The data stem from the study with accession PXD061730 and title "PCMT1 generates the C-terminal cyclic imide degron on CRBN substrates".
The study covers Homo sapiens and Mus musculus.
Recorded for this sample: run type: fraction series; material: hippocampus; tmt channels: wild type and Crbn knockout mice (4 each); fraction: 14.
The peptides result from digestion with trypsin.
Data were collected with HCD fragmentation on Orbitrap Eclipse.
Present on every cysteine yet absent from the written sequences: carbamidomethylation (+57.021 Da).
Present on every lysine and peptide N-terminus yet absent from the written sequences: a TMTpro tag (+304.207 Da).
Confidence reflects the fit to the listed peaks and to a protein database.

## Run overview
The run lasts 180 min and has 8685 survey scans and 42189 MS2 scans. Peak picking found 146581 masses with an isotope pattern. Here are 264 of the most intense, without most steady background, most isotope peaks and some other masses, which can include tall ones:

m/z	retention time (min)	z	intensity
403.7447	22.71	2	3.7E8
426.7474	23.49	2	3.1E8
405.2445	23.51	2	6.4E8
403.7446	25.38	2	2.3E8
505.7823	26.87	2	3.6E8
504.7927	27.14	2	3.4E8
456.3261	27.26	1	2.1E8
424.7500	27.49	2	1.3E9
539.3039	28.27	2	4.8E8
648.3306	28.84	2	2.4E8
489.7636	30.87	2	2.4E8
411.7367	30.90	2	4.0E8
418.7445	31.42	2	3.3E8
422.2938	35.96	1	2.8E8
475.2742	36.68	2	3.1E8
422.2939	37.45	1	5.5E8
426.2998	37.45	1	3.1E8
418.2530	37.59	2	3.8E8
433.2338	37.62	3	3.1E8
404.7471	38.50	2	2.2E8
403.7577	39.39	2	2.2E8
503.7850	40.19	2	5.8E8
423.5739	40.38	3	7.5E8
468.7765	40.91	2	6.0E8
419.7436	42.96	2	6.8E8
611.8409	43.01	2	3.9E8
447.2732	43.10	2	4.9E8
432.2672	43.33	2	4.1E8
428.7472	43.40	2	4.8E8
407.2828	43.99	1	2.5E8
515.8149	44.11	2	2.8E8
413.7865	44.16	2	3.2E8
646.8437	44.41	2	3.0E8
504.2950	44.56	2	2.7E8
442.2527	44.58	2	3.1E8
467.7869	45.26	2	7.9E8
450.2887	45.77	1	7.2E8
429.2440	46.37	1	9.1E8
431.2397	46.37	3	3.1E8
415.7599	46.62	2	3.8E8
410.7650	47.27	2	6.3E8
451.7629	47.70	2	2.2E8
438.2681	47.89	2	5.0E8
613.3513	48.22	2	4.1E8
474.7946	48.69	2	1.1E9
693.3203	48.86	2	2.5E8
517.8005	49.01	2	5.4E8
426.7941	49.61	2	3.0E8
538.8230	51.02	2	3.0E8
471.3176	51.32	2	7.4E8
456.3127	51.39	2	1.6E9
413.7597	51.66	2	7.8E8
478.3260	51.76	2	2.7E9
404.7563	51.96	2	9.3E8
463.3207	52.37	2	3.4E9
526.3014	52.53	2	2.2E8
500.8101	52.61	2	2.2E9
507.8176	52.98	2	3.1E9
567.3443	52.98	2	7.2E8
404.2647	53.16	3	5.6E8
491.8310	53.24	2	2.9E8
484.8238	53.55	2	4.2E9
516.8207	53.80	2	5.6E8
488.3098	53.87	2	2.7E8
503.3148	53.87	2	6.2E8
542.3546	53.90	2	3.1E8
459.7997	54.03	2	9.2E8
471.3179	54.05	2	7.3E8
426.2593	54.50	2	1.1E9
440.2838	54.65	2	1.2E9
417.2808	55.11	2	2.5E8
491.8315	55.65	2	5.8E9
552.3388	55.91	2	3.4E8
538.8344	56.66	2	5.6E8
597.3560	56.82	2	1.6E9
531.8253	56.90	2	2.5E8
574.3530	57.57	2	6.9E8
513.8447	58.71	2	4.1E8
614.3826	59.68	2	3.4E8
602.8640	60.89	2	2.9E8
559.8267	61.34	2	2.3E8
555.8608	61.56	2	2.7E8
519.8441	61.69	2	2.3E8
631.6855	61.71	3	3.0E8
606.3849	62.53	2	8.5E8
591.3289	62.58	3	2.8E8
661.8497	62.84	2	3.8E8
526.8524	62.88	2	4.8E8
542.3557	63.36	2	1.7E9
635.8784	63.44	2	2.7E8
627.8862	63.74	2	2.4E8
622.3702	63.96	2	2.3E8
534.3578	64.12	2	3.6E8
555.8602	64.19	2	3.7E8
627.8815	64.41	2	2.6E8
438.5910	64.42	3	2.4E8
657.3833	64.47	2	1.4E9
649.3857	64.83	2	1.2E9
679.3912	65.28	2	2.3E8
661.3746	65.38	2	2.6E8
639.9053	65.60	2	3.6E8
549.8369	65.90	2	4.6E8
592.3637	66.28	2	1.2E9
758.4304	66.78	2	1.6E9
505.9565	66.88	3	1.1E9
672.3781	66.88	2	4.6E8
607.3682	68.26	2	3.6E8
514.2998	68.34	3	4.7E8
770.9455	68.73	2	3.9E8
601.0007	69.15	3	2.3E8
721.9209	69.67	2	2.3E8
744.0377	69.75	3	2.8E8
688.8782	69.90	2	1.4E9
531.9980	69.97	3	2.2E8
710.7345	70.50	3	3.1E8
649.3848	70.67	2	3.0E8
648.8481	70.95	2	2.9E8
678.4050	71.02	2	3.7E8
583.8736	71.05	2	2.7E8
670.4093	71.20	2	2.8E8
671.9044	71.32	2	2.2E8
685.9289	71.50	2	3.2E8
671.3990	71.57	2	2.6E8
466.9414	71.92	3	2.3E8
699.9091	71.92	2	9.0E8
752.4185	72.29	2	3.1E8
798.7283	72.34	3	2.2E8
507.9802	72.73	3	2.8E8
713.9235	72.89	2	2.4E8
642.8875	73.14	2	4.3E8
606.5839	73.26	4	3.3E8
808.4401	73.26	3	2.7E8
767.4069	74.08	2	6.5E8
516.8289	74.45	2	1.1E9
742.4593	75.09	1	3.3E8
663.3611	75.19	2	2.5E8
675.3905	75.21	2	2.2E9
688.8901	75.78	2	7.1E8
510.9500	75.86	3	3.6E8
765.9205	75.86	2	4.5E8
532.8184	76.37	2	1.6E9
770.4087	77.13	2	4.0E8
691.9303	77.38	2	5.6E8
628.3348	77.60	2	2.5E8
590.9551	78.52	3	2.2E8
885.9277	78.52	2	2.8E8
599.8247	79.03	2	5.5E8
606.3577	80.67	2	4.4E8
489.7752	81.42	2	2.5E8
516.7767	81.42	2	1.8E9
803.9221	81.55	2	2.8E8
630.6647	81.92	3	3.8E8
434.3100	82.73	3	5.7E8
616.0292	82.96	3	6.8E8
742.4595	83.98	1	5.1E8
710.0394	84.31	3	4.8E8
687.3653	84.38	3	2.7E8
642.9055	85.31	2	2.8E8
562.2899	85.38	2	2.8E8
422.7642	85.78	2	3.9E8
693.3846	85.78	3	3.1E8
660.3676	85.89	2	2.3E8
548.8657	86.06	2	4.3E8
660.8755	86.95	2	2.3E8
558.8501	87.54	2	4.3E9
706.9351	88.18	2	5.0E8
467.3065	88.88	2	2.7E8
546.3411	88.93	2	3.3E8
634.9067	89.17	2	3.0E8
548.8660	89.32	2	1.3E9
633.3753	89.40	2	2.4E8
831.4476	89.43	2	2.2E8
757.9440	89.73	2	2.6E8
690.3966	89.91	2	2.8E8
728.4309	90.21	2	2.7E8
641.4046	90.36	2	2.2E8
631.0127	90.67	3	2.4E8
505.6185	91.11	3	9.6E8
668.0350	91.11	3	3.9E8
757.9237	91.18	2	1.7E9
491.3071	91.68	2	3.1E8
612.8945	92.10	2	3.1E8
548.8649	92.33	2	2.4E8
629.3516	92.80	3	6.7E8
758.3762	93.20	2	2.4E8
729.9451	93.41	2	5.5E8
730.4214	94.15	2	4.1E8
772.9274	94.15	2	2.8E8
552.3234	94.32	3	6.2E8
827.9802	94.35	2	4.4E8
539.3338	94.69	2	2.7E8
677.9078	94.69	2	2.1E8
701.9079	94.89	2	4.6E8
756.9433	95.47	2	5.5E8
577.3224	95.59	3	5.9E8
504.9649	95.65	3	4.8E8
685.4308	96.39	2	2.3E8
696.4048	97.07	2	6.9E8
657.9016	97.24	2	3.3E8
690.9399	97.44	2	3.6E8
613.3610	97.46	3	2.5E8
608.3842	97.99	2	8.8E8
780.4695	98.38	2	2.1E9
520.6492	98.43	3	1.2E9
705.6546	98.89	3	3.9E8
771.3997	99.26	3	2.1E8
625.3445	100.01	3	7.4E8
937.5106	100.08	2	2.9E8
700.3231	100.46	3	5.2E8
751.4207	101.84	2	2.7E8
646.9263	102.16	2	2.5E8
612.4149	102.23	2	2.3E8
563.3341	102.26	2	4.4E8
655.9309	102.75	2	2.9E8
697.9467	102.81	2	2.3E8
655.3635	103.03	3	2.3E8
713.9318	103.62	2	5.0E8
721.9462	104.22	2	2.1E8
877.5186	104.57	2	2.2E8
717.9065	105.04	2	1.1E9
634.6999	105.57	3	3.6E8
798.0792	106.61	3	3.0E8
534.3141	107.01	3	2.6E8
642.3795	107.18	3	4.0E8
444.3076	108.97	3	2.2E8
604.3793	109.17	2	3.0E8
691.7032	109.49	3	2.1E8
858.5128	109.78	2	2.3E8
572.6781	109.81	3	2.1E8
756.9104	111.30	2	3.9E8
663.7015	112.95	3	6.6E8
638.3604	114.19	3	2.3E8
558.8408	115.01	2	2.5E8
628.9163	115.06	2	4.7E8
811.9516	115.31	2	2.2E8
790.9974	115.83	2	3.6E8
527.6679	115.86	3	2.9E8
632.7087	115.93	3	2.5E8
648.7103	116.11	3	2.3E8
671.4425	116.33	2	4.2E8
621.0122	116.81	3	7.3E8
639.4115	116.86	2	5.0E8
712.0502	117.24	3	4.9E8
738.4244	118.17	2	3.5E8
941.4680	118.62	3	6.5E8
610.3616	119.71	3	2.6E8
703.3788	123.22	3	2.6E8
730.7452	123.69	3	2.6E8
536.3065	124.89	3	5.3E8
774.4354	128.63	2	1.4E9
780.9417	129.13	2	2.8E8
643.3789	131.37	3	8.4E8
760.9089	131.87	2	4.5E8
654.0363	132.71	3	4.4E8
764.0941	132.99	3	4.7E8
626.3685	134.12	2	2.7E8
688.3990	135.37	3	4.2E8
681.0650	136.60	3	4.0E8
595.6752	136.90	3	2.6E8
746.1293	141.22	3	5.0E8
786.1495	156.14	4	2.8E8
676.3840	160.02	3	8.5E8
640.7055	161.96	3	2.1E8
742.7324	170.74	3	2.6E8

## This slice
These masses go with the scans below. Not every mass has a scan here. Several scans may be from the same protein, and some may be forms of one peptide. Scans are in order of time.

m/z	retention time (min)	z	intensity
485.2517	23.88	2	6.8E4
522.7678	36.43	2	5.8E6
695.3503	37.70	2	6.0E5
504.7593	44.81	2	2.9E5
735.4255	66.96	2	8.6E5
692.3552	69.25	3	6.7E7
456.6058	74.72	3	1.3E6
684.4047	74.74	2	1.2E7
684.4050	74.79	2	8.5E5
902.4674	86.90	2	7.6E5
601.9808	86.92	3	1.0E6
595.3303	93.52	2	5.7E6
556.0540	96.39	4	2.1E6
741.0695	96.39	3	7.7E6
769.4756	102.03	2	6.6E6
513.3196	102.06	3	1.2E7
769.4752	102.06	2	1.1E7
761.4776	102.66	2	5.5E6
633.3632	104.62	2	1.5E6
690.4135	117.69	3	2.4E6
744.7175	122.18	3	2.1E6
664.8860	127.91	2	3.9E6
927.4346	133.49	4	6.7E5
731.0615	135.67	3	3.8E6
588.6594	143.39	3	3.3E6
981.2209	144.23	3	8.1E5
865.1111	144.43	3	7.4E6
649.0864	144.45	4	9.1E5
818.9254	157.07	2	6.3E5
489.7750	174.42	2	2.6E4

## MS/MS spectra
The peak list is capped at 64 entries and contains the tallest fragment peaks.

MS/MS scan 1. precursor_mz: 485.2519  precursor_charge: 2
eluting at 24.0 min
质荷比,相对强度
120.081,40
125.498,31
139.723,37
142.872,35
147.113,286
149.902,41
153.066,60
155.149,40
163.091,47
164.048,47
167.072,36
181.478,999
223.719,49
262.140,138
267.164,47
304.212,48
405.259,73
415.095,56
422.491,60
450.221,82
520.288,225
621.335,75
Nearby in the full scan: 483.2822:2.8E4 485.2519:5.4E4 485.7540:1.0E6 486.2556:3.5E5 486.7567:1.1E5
Likeliest peptide: no confident match

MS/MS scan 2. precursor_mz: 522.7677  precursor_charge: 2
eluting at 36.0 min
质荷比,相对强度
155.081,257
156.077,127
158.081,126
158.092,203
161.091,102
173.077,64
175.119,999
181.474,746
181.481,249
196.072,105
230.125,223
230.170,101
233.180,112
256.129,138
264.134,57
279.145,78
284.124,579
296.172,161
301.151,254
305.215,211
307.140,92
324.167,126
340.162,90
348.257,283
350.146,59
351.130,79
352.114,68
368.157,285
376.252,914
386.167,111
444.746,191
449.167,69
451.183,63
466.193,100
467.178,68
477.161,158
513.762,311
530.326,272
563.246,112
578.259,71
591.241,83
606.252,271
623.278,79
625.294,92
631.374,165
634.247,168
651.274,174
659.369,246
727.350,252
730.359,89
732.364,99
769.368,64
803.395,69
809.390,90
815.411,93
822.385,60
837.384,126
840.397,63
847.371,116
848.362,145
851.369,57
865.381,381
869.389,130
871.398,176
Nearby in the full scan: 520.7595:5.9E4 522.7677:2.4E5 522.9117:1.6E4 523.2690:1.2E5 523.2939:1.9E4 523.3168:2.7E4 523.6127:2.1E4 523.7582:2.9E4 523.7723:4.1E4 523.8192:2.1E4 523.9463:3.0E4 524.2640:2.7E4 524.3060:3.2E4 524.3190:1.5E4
Likeliest peptide: unassigned

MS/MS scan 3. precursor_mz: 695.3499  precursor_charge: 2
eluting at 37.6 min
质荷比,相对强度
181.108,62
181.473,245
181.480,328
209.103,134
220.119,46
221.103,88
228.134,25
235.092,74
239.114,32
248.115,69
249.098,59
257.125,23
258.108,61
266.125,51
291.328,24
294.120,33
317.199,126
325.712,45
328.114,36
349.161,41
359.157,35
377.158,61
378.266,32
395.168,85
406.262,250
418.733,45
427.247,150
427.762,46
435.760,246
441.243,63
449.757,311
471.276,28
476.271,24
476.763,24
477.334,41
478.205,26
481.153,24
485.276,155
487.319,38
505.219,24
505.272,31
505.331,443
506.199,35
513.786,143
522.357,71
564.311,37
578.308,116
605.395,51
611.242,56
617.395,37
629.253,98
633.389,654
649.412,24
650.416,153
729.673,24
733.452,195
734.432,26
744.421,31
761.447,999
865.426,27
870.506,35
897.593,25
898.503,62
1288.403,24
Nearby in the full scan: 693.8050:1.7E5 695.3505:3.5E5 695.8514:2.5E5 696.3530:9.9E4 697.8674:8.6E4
Likeliest peptide: TVQQHAGETD 0.99
Peak identities:
| m/z | ion |
|---|---|
| 181.108 | internal HA-28 |
| 209.103 | internal HA |
| 228.134 | internal VQ |
| 235.092 | y2 |
| 257.125 | internal QQ |
| 258.108 | internal AGE |
| 266.125 | internal QH |
| 359.157 | internal AGET |
| 378.266 | a1 |
| 395.168 | internal HAGE |
| 406.262 | b1 |
| 441.243 | b5-17^2 |
| 449.757 | b5^2 |
| 476.271 | b6-18^2 |
| 476.763 | b6-17^2 |
| 477.334 | a2 |
| 485.276 | b6^2 |
| 487.319 | b2-18 |
| 505.272 | b7-17^2 |
| 505.331 | b2 |
| 513.786 | b7^2 |
| 578.308 | b8^2 |
| 605.395 | a3 |
| 611.242 | y6-18 |
| 629.253 | y6 |
| 633.389 | b3 |
| 733.452 | a4 |
| 744.421 | b4-17 |
| 761.447 | b4 |
| 870.506 | a5 |
| 898.503 | b5 |

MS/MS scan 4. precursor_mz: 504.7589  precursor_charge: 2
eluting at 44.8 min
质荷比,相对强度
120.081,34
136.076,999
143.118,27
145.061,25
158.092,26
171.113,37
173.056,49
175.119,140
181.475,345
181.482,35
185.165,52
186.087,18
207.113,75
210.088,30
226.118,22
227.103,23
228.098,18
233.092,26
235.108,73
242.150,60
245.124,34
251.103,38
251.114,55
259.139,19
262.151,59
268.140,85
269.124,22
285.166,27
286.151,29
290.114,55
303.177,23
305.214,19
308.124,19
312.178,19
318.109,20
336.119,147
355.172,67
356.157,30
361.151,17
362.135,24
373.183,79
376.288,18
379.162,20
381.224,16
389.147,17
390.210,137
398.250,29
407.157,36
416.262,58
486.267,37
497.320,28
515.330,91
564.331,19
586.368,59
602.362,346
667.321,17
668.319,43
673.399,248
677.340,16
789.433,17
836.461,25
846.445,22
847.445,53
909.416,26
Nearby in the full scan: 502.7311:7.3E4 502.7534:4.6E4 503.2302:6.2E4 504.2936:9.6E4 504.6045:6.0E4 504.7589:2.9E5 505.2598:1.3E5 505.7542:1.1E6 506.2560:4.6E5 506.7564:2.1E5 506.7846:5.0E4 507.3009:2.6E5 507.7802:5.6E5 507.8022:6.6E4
Likeliest peptide: no confident match

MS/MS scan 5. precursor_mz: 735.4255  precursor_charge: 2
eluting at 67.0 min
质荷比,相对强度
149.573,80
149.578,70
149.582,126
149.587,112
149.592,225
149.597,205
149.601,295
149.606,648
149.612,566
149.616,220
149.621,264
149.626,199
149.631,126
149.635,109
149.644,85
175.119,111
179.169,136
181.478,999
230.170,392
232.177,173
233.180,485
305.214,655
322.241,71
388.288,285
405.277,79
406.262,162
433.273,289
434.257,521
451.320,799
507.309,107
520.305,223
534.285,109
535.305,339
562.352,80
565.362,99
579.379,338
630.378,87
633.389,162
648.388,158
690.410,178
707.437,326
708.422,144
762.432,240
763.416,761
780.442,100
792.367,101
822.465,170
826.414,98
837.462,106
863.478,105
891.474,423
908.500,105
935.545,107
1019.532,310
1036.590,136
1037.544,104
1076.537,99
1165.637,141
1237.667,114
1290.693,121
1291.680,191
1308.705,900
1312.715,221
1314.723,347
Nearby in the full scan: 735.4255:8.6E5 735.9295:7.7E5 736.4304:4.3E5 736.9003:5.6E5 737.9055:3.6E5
Likeliest peptide: ETLDQQK 0.99
Peak identities:
| m/z | ion |
|---|---|
| 305.214 | cleaved tag |
| 406.262 | a1 |
| 434.257 | b1 |
| 451.320 | y1 |
| 507.309 | a2 |
| 535.305 | b2 |
| 562.352 | y2-17 |
| 579.379 | y2 |
| 630.378 | b3-18 |
| 648.388 | b3 |
| 690.410 | y3-17 |
| 707.437 | y3 |
| 763.416 | b4 |
| 822.465 | y4 |
| 863.478 | a5 |
| 891.474 | b5 |
| 935.545 | y5 |
| 1019.532 | b6 |
| 1036.590 | y6 |

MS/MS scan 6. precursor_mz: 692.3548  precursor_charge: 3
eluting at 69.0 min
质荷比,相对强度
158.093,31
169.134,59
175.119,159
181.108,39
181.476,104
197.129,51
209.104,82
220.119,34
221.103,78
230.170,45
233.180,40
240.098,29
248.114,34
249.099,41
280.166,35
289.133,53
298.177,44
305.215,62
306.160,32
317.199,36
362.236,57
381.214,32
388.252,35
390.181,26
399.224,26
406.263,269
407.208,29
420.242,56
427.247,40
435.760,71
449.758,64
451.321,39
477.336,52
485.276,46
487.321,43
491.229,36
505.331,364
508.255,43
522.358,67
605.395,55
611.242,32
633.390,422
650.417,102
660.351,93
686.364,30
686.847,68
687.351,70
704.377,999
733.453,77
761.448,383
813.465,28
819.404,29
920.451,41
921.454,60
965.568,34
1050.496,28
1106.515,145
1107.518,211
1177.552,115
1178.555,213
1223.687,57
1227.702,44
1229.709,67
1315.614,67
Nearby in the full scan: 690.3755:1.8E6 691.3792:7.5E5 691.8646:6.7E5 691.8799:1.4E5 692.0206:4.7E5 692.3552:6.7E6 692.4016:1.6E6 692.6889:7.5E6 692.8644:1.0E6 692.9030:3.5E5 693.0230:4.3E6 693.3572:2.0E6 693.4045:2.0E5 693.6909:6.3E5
Against scan 3, the neutral mass is about 685.36 Da heavier. Shared peaks include scan 3's b1, b2, b3, b4, b5^2 and b6^2. Moved by the same mass: that scan's y2 to 920.451 (y8 here).
Likeliest peptide: TVQQHAGETDPVTTMR 0.99
Peak identities:
| m/z | ion |
|---|---|
| 158.093 | y1-17 |
| 169.134 | internal PV-28 |
| 175.119 | y1 |
| 181.108 | internal HA-28 |
| 197.129 | internal PV |
| 209.104 | internal HA |
| 280.166 | internal PVT-18 |
| 289.133 | y2-17 |
| 298.177 | internal PVT |
| 305.215 | cleaved tag |
| 306.160 | y2 |
| 390.181 | y3-17 |
| 399.224 | internal PVTT |
| 406.263 | b1 |
| 407.208 | y3 |
| 449.758 | b5^2 |
| 477.336 | a2 |
| 485.276 | b6^2 |
| 487.321 | b2-18 |
| 491.229 | y4-17 |
| 505.331 | b2 |
| 508.255 | y4 |
| 605.395 | a3 |
| 633.390 | b3 |
| 687.351 | y6-17 |
| 704.377 | y6 |
| 733.453 | a4 |
| 761.448 | b4 |
| 819.404 | y7 |
| 920.451 | y8 |
| 1106.515 | y10 |
| 1177.552 | y11 |

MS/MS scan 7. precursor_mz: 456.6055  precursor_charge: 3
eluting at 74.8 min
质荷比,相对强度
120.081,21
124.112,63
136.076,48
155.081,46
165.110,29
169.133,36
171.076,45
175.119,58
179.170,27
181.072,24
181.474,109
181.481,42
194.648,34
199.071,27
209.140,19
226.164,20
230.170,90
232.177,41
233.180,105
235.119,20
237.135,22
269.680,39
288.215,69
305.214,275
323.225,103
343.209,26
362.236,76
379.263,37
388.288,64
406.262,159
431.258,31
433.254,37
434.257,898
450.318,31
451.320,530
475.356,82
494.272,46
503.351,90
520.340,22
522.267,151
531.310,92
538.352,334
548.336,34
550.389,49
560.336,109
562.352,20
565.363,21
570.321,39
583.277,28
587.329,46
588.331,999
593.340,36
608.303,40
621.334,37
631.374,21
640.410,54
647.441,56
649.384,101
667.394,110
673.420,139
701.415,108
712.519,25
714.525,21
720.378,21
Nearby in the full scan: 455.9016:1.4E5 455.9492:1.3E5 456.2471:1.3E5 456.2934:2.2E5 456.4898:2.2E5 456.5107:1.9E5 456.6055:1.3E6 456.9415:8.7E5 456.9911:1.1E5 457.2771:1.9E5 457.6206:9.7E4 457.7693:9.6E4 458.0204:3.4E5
Likeliest peptide: EPGLESK 0.95
Peak identities:
| m/z | ion |
|---|---|
| 155.081 | internal PG |
| 226.164 | y1^2 |
| 269.680 | y2^2 |
| 305.214 | cleaved tag |
| 406.262 | a1 |
| 434.257 | b1 |
| 451.320 | y1 |
| 520.340 | y2-18 |
| 531.310 | b2 |
| 538.352 | y2 |
| 560.336 | a3 |
| 570.321 | b3-18 |
| 588.331 | b3 |
| 649.384 | y3-18 |
| 667.394 | y3 |
| 673.420 | a4 |
| 701.415 | b4 |

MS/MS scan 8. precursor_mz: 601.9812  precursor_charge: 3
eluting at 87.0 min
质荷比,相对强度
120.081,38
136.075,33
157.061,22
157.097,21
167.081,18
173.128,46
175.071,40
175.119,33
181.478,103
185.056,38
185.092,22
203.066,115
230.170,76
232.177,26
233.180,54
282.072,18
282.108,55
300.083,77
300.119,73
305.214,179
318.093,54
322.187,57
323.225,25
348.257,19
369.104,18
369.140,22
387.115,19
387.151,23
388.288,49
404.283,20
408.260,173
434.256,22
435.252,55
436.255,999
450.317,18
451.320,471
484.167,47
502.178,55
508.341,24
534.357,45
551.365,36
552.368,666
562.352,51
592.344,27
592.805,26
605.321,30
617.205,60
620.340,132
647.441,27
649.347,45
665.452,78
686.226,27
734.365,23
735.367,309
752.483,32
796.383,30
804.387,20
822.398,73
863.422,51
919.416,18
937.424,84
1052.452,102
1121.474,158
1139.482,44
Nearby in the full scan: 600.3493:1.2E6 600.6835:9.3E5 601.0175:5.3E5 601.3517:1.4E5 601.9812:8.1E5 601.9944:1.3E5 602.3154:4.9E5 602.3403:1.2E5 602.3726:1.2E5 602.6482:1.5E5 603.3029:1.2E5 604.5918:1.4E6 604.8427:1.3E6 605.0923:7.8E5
Likeliest peptide: MPSDSDDSLTK 0.99
Peak identities:
| m/z | ion |
|---|---|
| 157.097 | internal PS-28 |
| 167.081 | internal PS-18 |
| 175.071 | internal SD-28 |
| 185.056 | internal SD-18 |
| 185.092 | internal PS |
| 203.066 | internal SD |
| 282.108 | internal PSD-18 |
| 300.083 | internal DSD-18 |
| 300.119 | internal PSD |
| 305.214 | cleaved tag |
| 318.093 | internal DSD |
| 387.151 | internal PSDS |
| 408.260 | a1 |
| 434.256 | y5^2 |
| 436.255 | b1 |
| 451.320 | y1 |
| 502.178 | internal PSDSD |
| 534.357 | y2-18 |
| 552.368 | y2 |
| 592.344 | a3 |
| 592.805 | y8^2 |
| 617.205 | internal PSDSDD |
| 620.340 | b3 |
| 647.441 | y3-18 |
| 665.452 | y3 |
| 735.367 | b4 |
| 752.483 | y4 |
| 804.387 | b5-18 |
| 822.398 | b5 |
| 919.416 | b6-18 |
| 937.424 | b6 |
| 1052.452 | b7 |
| 1121.474 | b8-18 |
| 1139.482 | b8 |

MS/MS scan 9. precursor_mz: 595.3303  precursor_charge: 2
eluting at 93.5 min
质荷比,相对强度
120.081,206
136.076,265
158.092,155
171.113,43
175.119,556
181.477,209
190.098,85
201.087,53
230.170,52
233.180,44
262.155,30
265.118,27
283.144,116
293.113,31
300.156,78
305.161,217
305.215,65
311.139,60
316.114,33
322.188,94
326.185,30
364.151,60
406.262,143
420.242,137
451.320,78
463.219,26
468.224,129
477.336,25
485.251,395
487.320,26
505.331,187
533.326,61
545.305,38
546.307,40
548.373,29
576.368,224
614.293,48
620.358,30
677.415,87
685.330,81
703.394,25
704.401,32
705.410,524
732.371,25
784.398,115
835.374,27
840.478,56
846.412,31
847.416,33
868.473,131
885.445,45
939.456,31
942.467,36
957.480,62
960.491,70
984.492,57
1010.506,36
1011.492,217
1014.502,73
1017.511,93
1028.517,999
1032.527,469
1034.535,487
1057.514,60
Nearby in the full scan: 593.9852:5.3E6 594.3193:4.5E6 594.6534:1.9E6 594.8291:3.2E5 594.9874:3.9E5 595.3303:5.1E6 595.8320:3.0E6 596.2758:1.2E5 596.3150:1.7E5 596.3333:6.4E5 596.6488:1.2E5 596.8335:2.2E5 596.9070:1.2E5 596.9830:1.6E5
Likeliest peptide: TVAQ(deam)YFR 0.99
Peak identities:
| m/z | ion |
|---|---|
| 120.081 | Imm-F |
| 136.076 | Imm-Y |
| 158.092 | y1-17 |
| 171.113 | internal VA |
| 175.119 | y1 |
| 201.087 | internal AQ(deam) |
| 265.118 | internal Q(deam)Y-28 |
| 283.144 | internal YF-28 |
| 293.113 | internal Q(deam)Y |
| 300.156 | internal VAQ(deam) |
| 305.161 | y2-17 |
| 305.215 | cleaved tag |
| 311.139 | internal YF |
| 322.188 | y2 |
| 364.151 | internal AQ(deam)Y |
| 406.262 | b1 |
| 463.219 | internal VAQ(deam)Y |
| 468.224 | y3-17 |
| 477.336 | a2 |
| 485.251 | y3 |
| 487.320 | b2-18 |
| 505.331 | b2 |
| 548.373 | a3 |
| 576.368 | b3 |
| 614.293 | y4 |
| 677.415 | a4 |
| 685.330 | y5 |
| 705.410 | b4 |
| 784.398 | y6 |
| 840.478 | a5 |
| 868.473 | b5 |

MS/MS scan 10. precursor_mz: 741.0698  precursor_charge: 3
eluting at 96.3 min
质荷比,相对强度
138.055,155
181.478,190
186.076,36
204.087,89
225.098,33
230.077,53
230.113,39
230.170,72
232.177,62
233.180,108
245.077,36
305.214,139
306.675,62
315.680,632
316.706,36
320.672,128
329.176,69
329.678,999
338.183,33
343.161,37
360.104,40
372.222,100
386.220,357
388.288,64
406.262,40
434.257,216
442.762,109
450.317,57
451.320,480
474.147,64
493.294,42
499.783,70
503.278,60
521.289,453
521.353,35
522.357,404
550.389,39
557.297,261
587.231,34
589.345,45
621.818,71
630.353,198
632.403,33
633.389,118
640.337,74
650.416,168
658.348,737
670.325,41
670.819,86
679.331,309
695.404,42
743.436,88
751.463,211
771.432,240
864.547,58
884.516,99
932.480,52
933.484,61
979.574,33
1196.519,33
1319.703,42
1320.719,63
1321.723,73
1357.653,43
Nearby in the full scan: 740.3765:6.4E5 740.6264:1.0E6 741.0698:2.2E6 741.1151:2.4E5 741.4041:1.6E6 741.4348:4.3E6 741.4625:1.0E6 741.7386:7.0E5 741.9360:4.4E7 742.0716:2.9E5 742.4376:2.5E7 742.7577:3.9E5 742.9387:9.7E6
Likeliest peptide: ESHLLNDEDLTQAK 0.99
Peak identities:
| m/z | ion |
|---|---|
| 225.098 | internal SH |
| 230.077 | internal ND |
| 230.113 | internal TQ |
| 245.077 | internal DE |
| 305.214 | cleaved tag |
| 320.672 | b3-18^2 |
| 329.678 | b3^2 |
| 338.183 | internal SHL |
| 343.161 | internal LND |
| 360.104 | internal DED |
| 386.220 | b4^2 |
| 406.262 | a1 |
| 434.257 | b1 |
| 442.762 | b5^2 |
| 451.320 | y1 |
| 474.147 | internal NDED |
| 493.294 | a2 |
| 499.783 | b6^2 |
| 503.278 | b2-18 |
| 521.289 | b2 |
| 522.357 | y2 |
| 557.297 | b7^2 |
| 621.818 | b8^2 |
| 630.353 | a3 |
| 632.403 | y3-18 |
| 633.389 | y3-17 |
| 640.337 | b3-18 |
| 650.416 | y3 |
| 658.348 | b3 |
| 670.325 | b9-18^2 |
| 670.819 | b9-17^2 |
| 679.331 | b9^2 |
| 743.436 | a4 |
| 751.463 | y4 |
| 771.432 | b4 |
| 864.547 | y5 |
| 884.516 | b5 |
| 979.574 | y6 |
| 1357.653 | b9 |

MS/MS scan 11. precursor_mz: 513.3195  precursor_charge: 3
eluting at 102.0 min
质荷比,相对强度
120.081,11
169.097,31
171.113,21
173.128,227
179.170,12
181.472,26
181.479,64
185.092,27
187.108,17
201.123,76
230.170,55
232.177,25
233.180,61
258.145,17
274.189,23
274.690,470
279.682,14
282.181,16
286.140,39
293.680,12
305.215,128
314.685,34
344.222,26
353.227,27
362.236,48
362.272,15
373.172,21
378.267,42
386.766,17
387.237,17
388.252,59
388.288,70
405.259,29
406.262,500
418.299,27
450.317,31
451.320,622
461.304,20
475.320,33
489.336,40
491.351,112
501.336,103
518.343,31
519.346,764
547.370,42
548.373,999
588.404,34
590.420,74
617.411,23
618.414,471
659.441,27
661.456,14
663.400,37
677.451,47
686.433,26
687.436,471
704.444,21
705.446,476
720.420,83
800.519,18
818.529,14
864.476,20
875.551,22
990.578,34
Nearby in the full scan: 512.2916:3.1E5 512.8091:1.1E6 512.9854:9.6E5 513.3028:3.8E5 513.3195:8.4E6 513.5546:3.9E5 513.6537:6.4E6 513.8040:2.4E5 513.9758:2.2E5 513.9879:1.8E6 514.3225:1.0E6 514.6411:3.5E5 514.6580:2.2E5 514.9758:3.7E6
Likeliest peptide: TIVSIGDPK 0.99
Peak identities:
| m/z | ion |
|---|---|
| 169.097 | internal VS-18 |
| 171.113 | internal IG |
| 173.128 | internal SI-28 |
| 187.108 | internal VS |
| 201.123 | internal SI |
| 258.145 | internal SIG |
| 274.690 | y2^2 |
| 286.140 | internal IGD |
| 305.215 | cleaved tag |
| 373.172 | internal SIGD |
| 378.267 | a1 |
| 406.262 | b1 |
| 451.320 | y1 |
| 491.351 | a2 |
| 501.336 | b2-18 |
| 519.346 | b2 |
| 548.373 | y2 |
| 590.420 | a3 |
| 618.414 | b3 |
| 663.400 | y3 |
| 677.451 | a4 |
| 687.436 | b4-18 |
| 705.446 | b4 |
| 720.420 | y4 |
| 800.519 | b5-18 |
| 818.529 | b5 |
| 875.551 | b6 |
| 990.578 | b7 |

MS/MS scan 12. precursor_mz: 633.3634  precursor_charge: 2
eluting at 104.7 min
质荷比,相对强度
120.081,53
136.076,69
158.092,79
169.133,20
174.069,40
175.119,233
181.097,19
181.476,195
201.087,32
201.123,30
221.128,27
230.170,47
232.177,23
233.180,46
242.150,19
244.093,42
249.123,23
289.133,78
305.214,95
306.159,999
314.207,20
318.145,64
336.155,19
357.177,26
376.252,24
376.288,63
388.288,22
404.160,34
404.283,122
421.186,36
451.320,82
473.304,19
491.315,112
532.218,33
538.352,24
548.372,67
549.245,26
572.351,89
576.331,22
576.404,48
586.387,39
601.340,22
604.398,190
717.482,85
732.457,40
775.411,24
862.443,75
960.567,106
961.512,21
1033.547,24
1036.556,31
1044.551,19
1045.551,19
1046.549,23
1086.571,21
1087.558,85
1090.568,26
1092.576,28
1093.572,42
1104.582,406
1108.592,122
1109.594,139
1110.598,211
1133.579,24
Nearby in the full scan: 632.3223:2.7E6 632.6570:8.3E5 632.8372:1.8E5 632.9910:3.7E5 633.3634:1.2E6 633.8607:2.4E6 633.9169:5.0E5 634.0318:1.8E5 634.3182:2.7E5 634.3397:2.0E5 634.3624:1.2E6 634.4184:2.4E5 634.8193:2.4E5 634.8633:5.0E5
Likeliest peptide: VSLIQDMR 0.99
Peak identities:
| m/z | ion |
|---|---|
| 158.092 | y1-17 |
| 175.119 | y1 |
| 201.123 | internal SL |
| 242.150 | internal IQ |
| 244.093 | internal QD |
| 289.133 | y2-17 |
| 305.214 | cleaved tag |
| 306.159 | y2 |
| 314.207 | internal SLI |
| 357.177 | internal IQD |
| 376.288 | a1 |
| 404.160 | y3-17 |
| 404.283 | b1 |
| 421.186 | y3 |
| 473.304 | b2-18 |
| 491.315 | b2 |
| 532.218 | y4-17 |
| 549.245 | y4 |
| 576.404 | a3 |
| 586.387 | b3-18 |
| 604.398 | b3 |
| 717.482 | b4 |
| 775.411 | y6 |
| 862.443 | y7 |
| 960.567 | b6 |

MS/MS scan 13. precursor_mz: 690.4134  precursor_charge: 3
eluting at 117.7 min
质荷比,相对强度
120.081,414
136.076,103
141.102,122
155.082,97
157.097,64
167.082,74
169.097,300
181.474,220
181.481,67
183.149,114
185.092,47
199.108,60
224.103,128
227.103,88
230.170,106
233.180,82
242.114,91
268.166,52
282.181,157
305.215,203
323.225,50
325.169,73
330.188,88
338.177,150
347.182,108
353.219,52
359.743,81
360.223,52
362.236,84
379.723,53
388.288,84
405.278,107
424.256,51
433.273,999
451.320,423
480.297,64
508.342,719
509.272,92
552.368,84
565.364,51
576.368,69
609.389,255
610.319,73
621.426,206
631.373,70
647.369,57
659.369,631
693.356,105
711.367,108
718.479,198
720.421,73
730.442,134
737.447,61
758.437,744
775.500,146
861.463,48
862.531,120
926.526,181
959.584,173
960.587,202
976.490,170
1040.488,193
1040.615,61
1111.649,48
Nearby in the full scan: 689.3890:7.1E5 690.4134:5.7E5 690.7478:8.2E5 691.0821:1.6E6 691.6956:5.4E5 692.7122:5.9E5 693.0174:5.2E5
Likeliest peptide: QPEVPALAPSGPLGK 0.99
Peak identities:
| m/z | ion |
|---|---|
| 141.102 | internal PA-28 |
| 155.082 | internal GP |
| 157.097 | internal PS-28 |
| 167.082 | internal PS-18 |
| 169.097 | internal PA |
| 185.092 | internal PS |
| 199.108 | internal PE-28 |
| 224.103 | internal PSG-18 |
| 227.103 | internal PE |
| 242.114 | internal PSG |
| 268.166 | internal VPA |
| 282.181 | internal PAL |
| 305.215 | cleaved tag |
| 353.219 | internal PALA |
| 359.743 | y4^2 |
| 405.278 | a1 |
| 433.273 | b1 |
| 451.320 | y1 |
| 480.297 | y7^2 |
| 508.342 | y2 |
| 509.272 | internal PSGPLG |
| 621.426 | y3 |
| 631.373 | a3 |
| 659.369 | b3 |
| 718.479 | y4 |
| 730.442 | a4 |
| 758.437 | b4 |
| 775.500 | y5 |
| 862.531 | y6 |
| 926.526 | b6 |
| 959.584 | y7 |
| 960.587 | y7 M+1 |

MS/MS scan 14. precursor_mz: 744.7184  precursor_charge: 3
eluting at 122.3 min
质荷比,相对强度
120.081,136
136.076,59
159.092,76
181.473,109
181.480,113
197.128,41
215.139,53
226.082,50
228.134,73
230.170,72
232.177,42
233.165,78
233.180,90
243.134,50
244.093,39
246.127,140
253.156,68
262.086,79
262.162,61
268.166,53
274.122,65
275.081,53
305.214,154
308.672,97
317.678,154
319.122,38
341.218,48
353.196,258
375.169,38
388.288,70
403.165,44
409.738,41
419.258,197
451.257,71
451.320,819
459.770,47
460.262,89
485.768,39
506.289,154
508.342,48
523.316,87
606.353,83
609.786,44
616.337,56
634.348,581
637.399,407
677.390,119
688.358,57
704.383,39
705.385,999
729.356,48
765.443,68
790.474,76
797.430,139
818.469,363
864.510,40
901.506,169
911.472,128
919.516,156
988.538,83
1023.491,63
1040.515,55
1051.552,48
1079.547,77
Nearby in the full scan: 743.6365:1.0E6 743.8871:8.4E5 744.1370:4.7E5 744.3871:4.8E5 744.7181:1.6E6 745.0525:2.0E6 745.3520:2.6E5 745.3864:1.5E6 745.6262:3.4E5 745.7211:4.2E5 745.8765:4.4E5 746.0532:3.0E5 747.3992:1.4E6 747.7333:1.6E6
Likeliest peptide: NSQALTCLENCWK 0.99
Peak identities:
| m/z | ion |
|---|---|
| 159.092 | Imm-W |
| 197.128 | internal LT-18 |
| 215.139 | internal LT |
| 226.082 | internal EN-18 |
| 243.134 | internal LE |
| 244.093 | internal EN |
| 246.127 | internal CL-28 |
| 262.086 | internal TC |
| 274.122 | internal CL |
| 275.081 | internal NC |
| 305.214 | cleaved tag |
| 375.169 | internal LTC |
| 403.165 | internal CLE |
| 419.258 | b1 |
| 451.320 | y1 |
| 506.289 | b2 |
| 606.353 | a3 |
| 616.337 | b3-18 |
| 634.348 | b3 |
| 637.399 | y2 |
| 677.390 | a4 |
| 688.358 | b4-17 |
| 705.385 | b4 |
| 790.474 | a5 |
| 797.430 | y3 |
| 818.469 | b5 |
| 901.506 | b6-18 |
| 911.472 | y4 |
| 919.516 | b6 |
| 1023.491 | y5-17 |
| 1040.515 | y5 |
| 1051.552 | a7 |
| 1079.547 | b7 |

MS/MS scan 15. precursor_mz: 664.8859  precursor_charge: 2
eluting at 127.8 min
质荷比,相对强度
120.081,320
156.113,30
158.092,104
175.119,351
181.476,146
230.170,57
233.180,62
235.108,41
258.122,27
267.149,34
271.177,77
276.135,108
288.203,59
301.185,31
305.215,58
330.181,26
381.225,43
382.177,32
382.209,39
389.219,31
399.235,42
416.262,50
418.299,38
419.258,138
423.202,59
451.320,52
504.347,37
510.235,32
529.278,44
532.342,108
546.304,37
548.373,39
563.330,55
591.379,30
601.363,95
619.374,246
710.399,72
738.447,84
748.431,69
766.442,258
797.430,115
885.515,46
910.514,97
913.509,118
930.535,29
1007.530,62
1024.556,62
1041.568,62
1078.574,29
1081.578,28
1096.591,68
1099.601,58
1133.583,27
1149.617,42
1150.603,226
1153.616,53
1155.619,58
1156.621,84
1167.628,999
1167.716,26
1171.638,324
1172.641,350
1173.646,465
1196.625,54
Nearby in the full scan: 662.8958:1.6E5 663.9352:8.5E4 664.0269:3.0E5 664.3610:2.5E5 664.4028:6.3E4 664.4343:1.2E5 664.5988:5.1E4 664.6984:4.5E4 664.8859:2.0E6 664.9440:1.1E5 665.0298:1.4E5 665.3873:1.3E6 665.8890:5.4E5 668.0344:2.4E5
Likeliest peptide: NLSFFQLR 0.99
Peak identities:
| m/z | ion |
|---|---|
| 120.081 | Imm-F |
| 158.092 | y1-17 |
| 175.119 | y1 |
| 271.177 | y2-17 |
| 288.203 | y2 |
| 305.215 | cleaved tag |
| 382.177 | internal SFF |
| 389.219 | internal FQL |
| 399.235 | y3-17 |
| 416.262 | y3 |
| 419.258 | b1 |
| 423.202 | internal FFQ |
| 504.347 | a2 |
| 510.235 | internal SFFQ |
| 532.342 | b2 |
| 546.304 | y4-17 |
| 563.330 | y4 |
| 591.379 | a3 |
| 601.363 | b3-18 |
| 619.374 | b3 |
| 710.399 | y5 |
| 738.447 | a4 |
| 748.431 | b4-18 |
| 766.442 | b4 |
| 797.430 | y6 |
| 885.515 | a5 |
| 910.514 | y7 |
| 913.509 | b5 |
| 1041.568 | b6 |

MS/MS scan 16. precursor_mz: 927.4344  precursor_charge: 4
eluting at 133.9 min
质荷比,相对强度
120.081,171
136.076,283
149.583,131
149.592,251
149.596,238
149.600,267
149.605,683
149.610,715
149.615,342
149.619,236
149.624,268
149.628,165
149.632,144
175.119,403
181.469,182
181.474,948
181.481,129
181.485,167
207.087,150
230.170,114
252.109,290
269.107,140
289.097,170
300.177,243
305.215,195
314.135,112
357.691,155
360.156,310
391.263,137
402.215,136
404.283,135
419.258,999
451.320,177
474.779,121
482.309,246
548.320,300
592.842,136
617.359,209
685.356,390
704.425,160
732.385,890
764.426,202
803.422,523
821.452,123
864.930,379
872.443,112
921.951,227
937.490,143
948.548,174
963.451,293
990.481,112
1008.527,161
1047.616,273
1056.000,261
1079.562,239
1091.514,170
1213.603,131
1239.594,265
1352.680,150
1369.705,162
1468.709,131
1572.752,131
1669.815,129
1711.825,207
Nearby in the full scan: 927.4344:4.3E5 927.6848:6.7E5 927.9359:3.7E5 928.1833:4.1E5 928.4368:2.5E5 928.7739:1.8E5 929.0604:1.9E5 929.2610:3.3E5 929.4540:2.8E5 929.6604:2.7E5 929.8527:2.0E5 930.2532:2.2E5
Likeliest peptide: NPTDACQLNYDMHNPFDICAASYRPIYR 0.99
Peak identities:
| m/z | ion |
|---|---|
| 120.081 | Imm-F |
| 136.076 | Imm-Y |
| 175.119 | y1 |
| 252.109 | internal HN |
| 269.107 | internal MH |
| 289.097 | internal CQ |
| 305.215 | cleaved tag |
| 314.135 | internal PTD |
| 360.156 | internal PFD |
| 391.263 | a1 |
| 419.258 | b1 |
| 548.320 | y4 |
| 617.359 | b3 |
| 685.356 | y11^2 |
| 704.425 | y5 |
| 732.385 | b4 |
| 803.422 | b5 |
| 864.930 | y14^2 |
| 921.951 | y15^2 |
| 937.490 | y7-17 |
| 963.451 | b6 |
| 990.481 | y16^2 |
| 1008.527 | y8-17 |
| 1056.000 | y17^2 |
| 1079.562 | y9-17 |
| 1091.514 | b7 |
| 1239.594 | y10-17 |
| 1352.680 | y11-17 |
| 1369.705 | y11 |
| 1711.825 | y14-17 |

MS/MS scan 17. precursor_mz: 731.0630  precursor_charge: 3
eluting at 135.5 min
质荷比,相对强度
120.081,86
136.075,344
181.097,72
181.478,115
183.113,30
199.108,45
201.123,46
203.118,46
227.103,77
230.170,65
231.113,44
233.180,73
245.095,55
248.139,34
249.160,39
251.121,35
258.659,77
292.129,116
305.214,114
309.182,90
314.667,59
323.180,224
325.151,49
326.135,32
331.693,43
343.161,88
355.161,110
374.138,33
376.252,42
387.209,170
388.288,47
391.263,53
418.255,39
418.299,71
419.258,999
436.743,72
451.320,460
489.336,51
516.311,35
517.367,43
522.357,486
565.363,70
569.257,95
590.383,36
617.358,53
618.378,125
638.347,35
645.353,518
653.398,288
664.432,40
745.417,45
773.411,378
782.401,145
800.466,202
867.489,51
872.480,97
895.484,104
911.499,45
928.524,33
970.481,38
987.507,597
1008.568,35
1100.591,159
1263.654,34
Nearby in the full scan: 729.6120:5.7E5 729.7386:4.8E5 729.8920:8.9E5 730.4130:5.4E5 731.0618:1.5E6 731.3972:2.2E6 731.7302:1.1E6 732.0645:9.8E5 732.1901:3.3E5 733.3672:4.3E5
Likeliest peptide: NPEQVDLYQFMAK 0.99
Peak identities:
| m/z | ion |
|---|---|
| 120.081 | Imm-F |
| 136.075 | Imm-Y |
| 199.108 | internal PE-28 |
| 227.103 | internal PE |
| 292.129 | internal YQ |
| 305.214 | cleaved tag |
| 343.161 | internal QVD |
| 355.161 | internal PEQ |
| 391.263 | a1 |
| 419.258 | b1 |
| 451.320 | y1 |
| 516.311 | b2 |
| 522.357 | y2 |
| 569.257 | internal PEQVD |
| 617.358 | a3 |
| 645.353 | b3 |
| 653.398 | y3 |
| 745.417 | a4 |
| 773.411 | b4 |
| 800.466 | y4 |
| 872.480 | b5 |
| 911.499 | y5-17 |
| 928.524 | y5 |
| 970.481 | b6-17 |
| 987.507 | b6 |
| 1100.591 | b7 |
| 1263.654 | b8 |

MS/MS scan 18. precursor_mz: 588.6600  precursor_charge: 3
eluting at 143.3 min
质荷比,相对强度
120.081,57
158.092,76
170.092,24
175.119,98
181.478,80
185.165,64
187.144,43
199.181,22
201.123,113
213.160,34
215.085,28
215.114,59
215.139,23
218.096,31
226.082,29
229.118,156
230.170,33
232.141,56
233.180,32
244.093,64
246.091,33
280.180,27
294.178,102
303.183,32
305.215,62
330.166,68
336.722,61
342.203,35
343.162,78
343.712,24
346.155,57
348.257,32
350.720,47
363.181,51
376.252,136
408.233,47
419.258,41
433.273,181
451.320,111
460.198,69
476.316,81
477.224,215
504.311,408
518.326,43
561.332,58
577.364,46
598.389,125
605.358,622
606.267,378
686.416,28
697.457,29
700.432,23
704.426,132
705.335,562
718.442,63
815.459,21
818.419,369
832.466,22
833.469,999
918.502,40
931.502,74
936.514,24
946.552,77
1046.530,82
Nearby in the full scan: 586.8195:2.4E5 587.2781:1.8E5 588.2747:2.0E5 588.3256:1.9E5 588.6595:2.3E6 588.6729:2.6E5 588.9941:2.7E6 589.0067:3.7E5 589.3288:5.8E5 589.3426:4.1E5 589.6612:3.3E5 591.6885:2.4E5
Likeliest peptide: AGATLDLLVENMGR 0.50; AGATLDILVENMGR 0.50
Peak identities (first sequence):
| m/z | ion |
|---|---|
| 158.092 | y1-17 |
| 175.119 | y1 |
| 185.165 | internal LV-28 |
| 187.144 | internal TL-28 |
| 201.123 | internal LD-28 |
| 213.160 | internal LV |
| 215.114 | y2-17 |
| 215.139 | internal TL |
| 218.096 | internal NM-28 |
| 226.082 | internal EN-18 |
| 229.118 | internal LD |
| 232.141 | y2 |
| 244.093 | internal EN |
| 246.091 | internal NM |
| 305.215 | cleaved tag |
| 330.166 | internal TLD |
| 342.203 | internal LDL |
| 343.162 | internal VEN |
| 346.155 | y3-17 |
| 348.257 | a1 |
| 363.181 | y3 |
| 376.252 | b1 |
| 433.273 | b2 |
| 460.198 | y4-17 |
| 476.316 | a3 |
| 477.224 | y4 |
| 504.311 | b3 |
| 577.364 | a4 |
| 605.358 | b4 |
| 606.267 | y5 |
| 700.432 | b5-18 |
| 705.335 | y6 |
| 718.442 | b5 |
| 815.459 | b6-18 |
| 818.419 | y7 |
| 833.469 | b6 |
| 931.502 | y8 |
| 946.552 | b7 |
| 1046.530 | y9 |

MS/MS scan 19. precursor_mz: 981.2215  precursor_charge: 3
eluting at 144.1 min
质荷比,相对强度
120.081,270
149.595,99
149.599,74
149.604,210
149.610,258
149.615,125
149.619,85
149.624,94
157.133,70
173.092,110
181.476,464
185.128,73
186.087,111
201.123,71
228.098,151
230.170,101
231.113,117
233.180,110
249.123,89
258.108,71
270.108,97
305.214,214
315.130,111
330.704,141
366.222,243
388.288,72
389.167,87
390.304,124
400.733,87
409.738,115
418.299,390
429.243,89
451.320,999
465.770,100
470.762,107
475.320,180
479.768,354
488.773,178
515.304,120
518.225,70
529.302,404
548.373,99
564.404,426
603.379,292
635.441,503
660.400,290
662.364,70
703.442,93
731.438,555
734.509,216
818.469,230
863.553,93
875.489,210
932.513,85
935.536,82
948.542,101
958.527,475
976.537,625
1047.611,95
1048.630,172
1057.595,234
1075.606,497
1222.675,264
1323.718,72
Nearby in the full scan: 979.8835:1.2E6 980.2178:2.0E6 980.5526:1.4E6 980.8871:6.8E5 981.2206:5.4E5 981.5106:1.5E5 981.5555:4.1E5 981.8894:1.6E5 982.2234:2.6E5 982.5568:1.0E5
Likeliest peptide: IGQGASGTVFTATDVALGQEVAIK 0.99
Peak identities:
| m/z | ion |
|---|---|
| 120.081 | Imm-F |
| 157.133 | internal AL-28 |
| 173.092 | internal TA |
| 185.128 | internal AL |
| 186.087 | internal GQ |
| 201.123 | internal TV |
| 231.113 | internal FT-18 |
| 249.123 | internal FT |
| 258.108 | internal QE |
| 305.214 | cleaved tag |
| 315.130 | internal GQE |
| 389.167 | internal TATD |
| 390.304 | a1 |
| 418.299 | b1 |
| 451.320 | y1 |
| 475.320 | b2 |
| 564.404 | y2 |
| 603.379 | b3 |
| 635.441 | y3 |
| 660.400 | b4 |
| 703.442 | a5 |
| 731.438 | b5 |
| 734.509 | y4 |
| 818.469 | b6 |
| 863.553 | y5 |
| 875.489 | b7 |
| 948.542 | a8 |
| 958.527 | b8-18 |
| 976.537 | b8 |
| 1047.611 | a9 |
| 1048.630 | y7 |
| 1057.595 | b9-18 |
| 1075.606 | b9 |
| 1222.675 | b10 |
| 1323.718 | b11 |

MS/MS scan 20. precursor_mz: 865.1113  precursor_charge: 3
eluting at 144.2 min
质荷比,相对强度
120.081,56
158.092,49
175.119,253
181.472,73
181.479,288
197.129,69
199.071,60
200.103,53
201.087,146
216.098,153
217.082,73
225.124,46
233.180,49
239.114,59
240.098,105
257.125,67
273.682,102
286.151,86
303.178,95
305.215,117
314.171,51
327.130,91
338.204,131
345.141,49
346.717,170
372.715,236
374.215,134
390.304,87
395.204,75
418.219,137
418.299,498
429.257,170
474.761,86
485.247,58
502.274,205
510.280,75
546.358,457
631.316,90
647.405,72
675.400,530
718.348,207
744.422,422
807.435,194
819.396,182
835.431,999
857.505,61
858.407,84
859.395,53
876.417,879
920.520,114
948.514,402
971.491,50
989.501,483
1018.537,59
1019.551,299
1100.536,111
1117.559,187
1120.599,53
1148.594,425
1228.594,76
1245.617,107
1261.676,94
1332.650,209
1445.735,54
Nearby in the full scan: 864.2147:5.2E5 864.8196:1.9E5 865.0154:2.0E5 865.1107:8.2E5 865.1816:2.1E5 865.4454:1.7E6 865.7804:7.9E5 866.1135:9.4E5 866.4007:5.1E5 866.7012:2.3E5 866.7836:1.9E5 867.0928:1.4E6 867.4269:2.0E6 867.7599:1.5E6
Likeliest peptide: LQECIAELSQQLGTSEQAQR 0.99
Peak identities:
| m/z | ion |
|---|---|
| 158.092 | y1-17 |
| 175.119 | y1 |
| 199.071 | internal SE-18 |
| 200.103 | internal QA |
| 201.087 | internal AE |
| 216.098 | internal SQ |
| 217.082 | internal SE |
| 257.125 | internal QQ |
| 286.151 | y2-17 |
| 303.178 | y2 |
| 305.215 | cleaved tag |
| 314.171 | internal IAE |
| 327.130 | internal SEQ-18 |
| 345.141 | internal SEQ |
| 374.215 | y3 |
| 390.304 | a1 |
| 418.299 | b1 |
| 485.247 | y4-17 |
| 502.274 | y4 |
| 546.358 | b2 |
| 631.316 | y5 |
| 647.405 | a3 |
| 675.400 | b3 |
| 718.348 | y6 |
| 807.435 | a4 |
| 819.396 | y7 |
| 835.431 | b4 |
| 858.407 | y8-18 |
| 859.395 | y8-17 |
| 876.417 | y8 |
| 920.520 | a5 |
| 948.514 | b5 |
| 971.491 | y9-18 |
| 989.501 | y9 |
| 1019.551 | b6 |
| 1100.536 | y10-17 |
| 1117.559 | y10 |
| 1120.599 | a7 |
| 1148.594 | b7 |
| 1228.594 | y11-17 |
| 1245.617 | y11 |
| 1261.676 | b8 |
| 1332.650 | y12 |
| 1445.735 | y13 |

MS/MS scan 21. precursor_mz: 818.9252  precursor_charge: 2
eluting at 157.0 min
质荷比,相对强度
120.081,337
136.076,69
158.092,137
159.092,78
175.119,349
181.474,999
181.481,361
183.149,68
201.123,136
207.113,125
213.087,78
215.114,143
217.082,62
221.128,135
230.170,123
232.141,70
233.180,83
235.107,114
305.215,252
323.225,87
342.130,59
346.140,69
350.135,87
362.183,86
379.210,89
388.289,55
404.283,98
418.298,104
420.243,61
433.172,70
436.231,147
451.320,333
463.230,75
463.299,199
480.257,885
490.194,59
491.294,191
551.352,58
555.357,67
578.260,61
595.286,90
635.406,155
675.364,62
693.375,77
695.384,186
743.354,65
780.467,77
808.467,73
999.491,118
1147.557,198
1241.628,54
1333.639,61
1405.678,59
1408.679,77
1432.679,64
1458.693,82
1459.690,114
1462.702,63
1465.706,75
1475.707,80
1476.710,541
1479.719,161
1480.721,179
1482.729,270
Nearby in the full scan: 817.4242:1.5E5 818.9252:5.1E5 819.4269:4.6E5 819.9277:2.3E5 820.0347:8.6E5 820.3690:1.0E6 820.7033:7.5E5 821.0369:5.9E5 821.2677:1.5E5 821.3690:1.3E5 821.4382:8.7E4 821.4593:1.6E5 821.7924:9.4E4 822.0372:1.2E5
Likeliest peptide: WFGISFDTFGR 0.99
Peak identities:
| m/z | ion |
|---|---|
| 120.081 | Imm-F |
| 158.092 | y1-17 |
| 159.092 | Imm-W |
| 175.119 | y1 |
| 215.114 | y2-17 |
| 232.141 | y2 |
| 305.215 | cleaved tag |
| 350.135 | internal SFD |
| 362.183 | y3-17 |
| 379.210 | y3 |
| 463.230 | y4-17 |
| 463.299 | a1 |
| 480.257 | y4 |
| 491.294 | b1 |
| 578.260 | y5-17 |
| 595.286 | y5 |
| 695.384 | b3 |
| 808.467 | b4 |
| 999.491 | y9 |

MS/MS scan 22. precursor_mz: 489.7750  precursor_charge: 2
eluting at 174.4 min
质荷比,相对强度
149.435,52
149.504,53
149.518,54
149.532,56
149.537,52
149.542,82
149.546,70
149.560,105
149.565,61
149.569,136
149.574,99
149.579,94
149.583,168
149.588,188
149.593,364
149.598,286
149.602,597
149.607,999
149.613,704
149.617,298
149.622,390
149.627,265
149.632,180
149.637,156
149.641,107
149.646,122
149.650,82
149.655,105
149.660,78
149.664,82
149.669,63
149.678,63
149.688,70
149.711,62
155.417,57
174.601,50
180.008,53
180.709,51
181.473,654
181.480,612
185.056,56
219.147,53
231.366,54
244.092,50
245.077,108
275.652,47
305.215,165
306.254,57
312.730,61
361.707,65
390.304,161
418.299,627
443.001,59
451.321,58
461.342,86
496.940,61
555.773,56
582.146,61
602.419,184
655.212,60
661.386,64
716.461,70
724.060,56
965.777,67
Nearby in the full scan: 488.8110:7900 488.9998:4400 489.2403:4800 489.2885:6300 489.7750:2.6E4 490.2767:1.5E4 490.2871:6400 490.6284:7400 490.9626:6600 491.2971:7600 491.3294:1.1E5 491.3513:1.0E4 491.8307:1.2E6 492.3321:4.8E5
Likeliest peptide: unidentified

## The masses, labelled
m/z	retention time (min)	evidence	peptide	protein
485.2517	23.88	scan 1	unknown	-
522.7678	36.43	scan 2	unknown	-
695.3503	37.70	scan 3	TVQQHAGETD	Hagh
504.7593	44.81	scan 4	unknown	-
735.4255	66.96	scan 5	ETLDQQK	Copa
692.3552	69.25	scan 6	TVQQHAGETDPVTTMR	Hagh
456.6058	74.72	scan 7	EPGLESK	Mprip
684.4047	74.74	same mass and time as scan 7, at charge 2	EPGLESK	Mprip
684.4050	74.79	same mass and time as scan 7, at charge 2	EPGLESK	Mprip
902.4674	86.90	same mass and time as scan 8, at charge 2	MPSDSDDSLTK	Ralgapa1 (or a close relative)
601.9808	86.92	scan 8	MPSDSDDSLTK	Ralgapa1 (or a close relative)
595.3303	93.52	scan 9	TVAQ(deam)YFR	Ago3
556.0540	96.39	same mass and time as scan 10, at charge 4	ESHLLNDEDLTQAK	Mprip
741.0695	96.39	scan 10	ESHLLNDEDLTQAK	Mprip
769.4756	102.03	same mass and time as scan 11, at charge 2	TIVSIGDPK	Pak2
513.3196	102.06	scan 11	TIVSIGDPK	Pak2
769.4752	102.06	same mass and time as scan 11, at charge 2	TIVSIGDPK	Pak2
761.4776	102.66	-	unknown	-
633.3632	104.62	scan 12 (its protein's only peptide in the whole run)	VSLIQDMR	Dennd5b (rests on one peptide)
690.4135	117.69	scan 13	QPEVPALAPSGPLGK	P33monox
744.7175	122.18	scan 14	NSQALTCLENCWK	Mprip
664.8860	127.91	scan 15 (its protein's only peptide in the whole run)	NLSFFQLR	Ikbkb (rests on one peptide)
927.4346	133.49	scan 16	NPTDACQLNYDMHNPFDICAASYRPIYR	Copa
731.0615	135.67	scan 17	NPEQVDLYQFMAK	Mars1
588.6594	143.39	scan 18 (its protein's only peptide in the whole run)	AGATLDLLVENMGR (I or L uncertain)	Glb1 (rests on one peptide)
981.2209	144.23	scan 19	IGQGASGTVFTATDVALGQEVAIK	Pak2
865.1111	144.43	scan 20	LQECIAELSQQLGTSEQAQR	Mprip
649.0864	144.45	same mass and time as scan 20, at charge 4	LQECIAELSQQLGTSEQAQR	Mprip
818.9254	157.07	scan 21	WFGISFDTFGR	Mars1
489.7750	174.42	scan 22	unknown	-

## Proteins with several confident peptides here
- Scans 3 and 6: 2 peptides of Hydroxyacylglutathione hydrolase, mitochondrial (Hagh, Q99KB8). These scans cover residues 280-295 of its 309 residues.
- Scans 5 and 16: 2 peptides of Coatomer subunit alpha (Copa, Q8CIE6). These scans cover residues 1076-1082 and 1151-1178 of its 1224 residues.
- Scans 7, 10, 14 and 20: 4 peptides of Myosin phosphatase Rho-interacting protein (Mprip, Q5SWZ5). These scans cover residues 30-43, 239-245, 838-857 and 1312-1324 of its 2269 residues.
- Scans 11 and 19: 2 peptides of Serine/threonine-protein kinase PAK 2 (Pak2, Q8CIN4). These scans cover residues 238-246 and 255-278 of its 524 residues.
- Scans 17 and 21: 2 peptides of Methionine--tRNA ligase, cytoplasmic (Mars1, Q68FL6). These scans cover residues 348-358 and 544-556 of its 902 residues.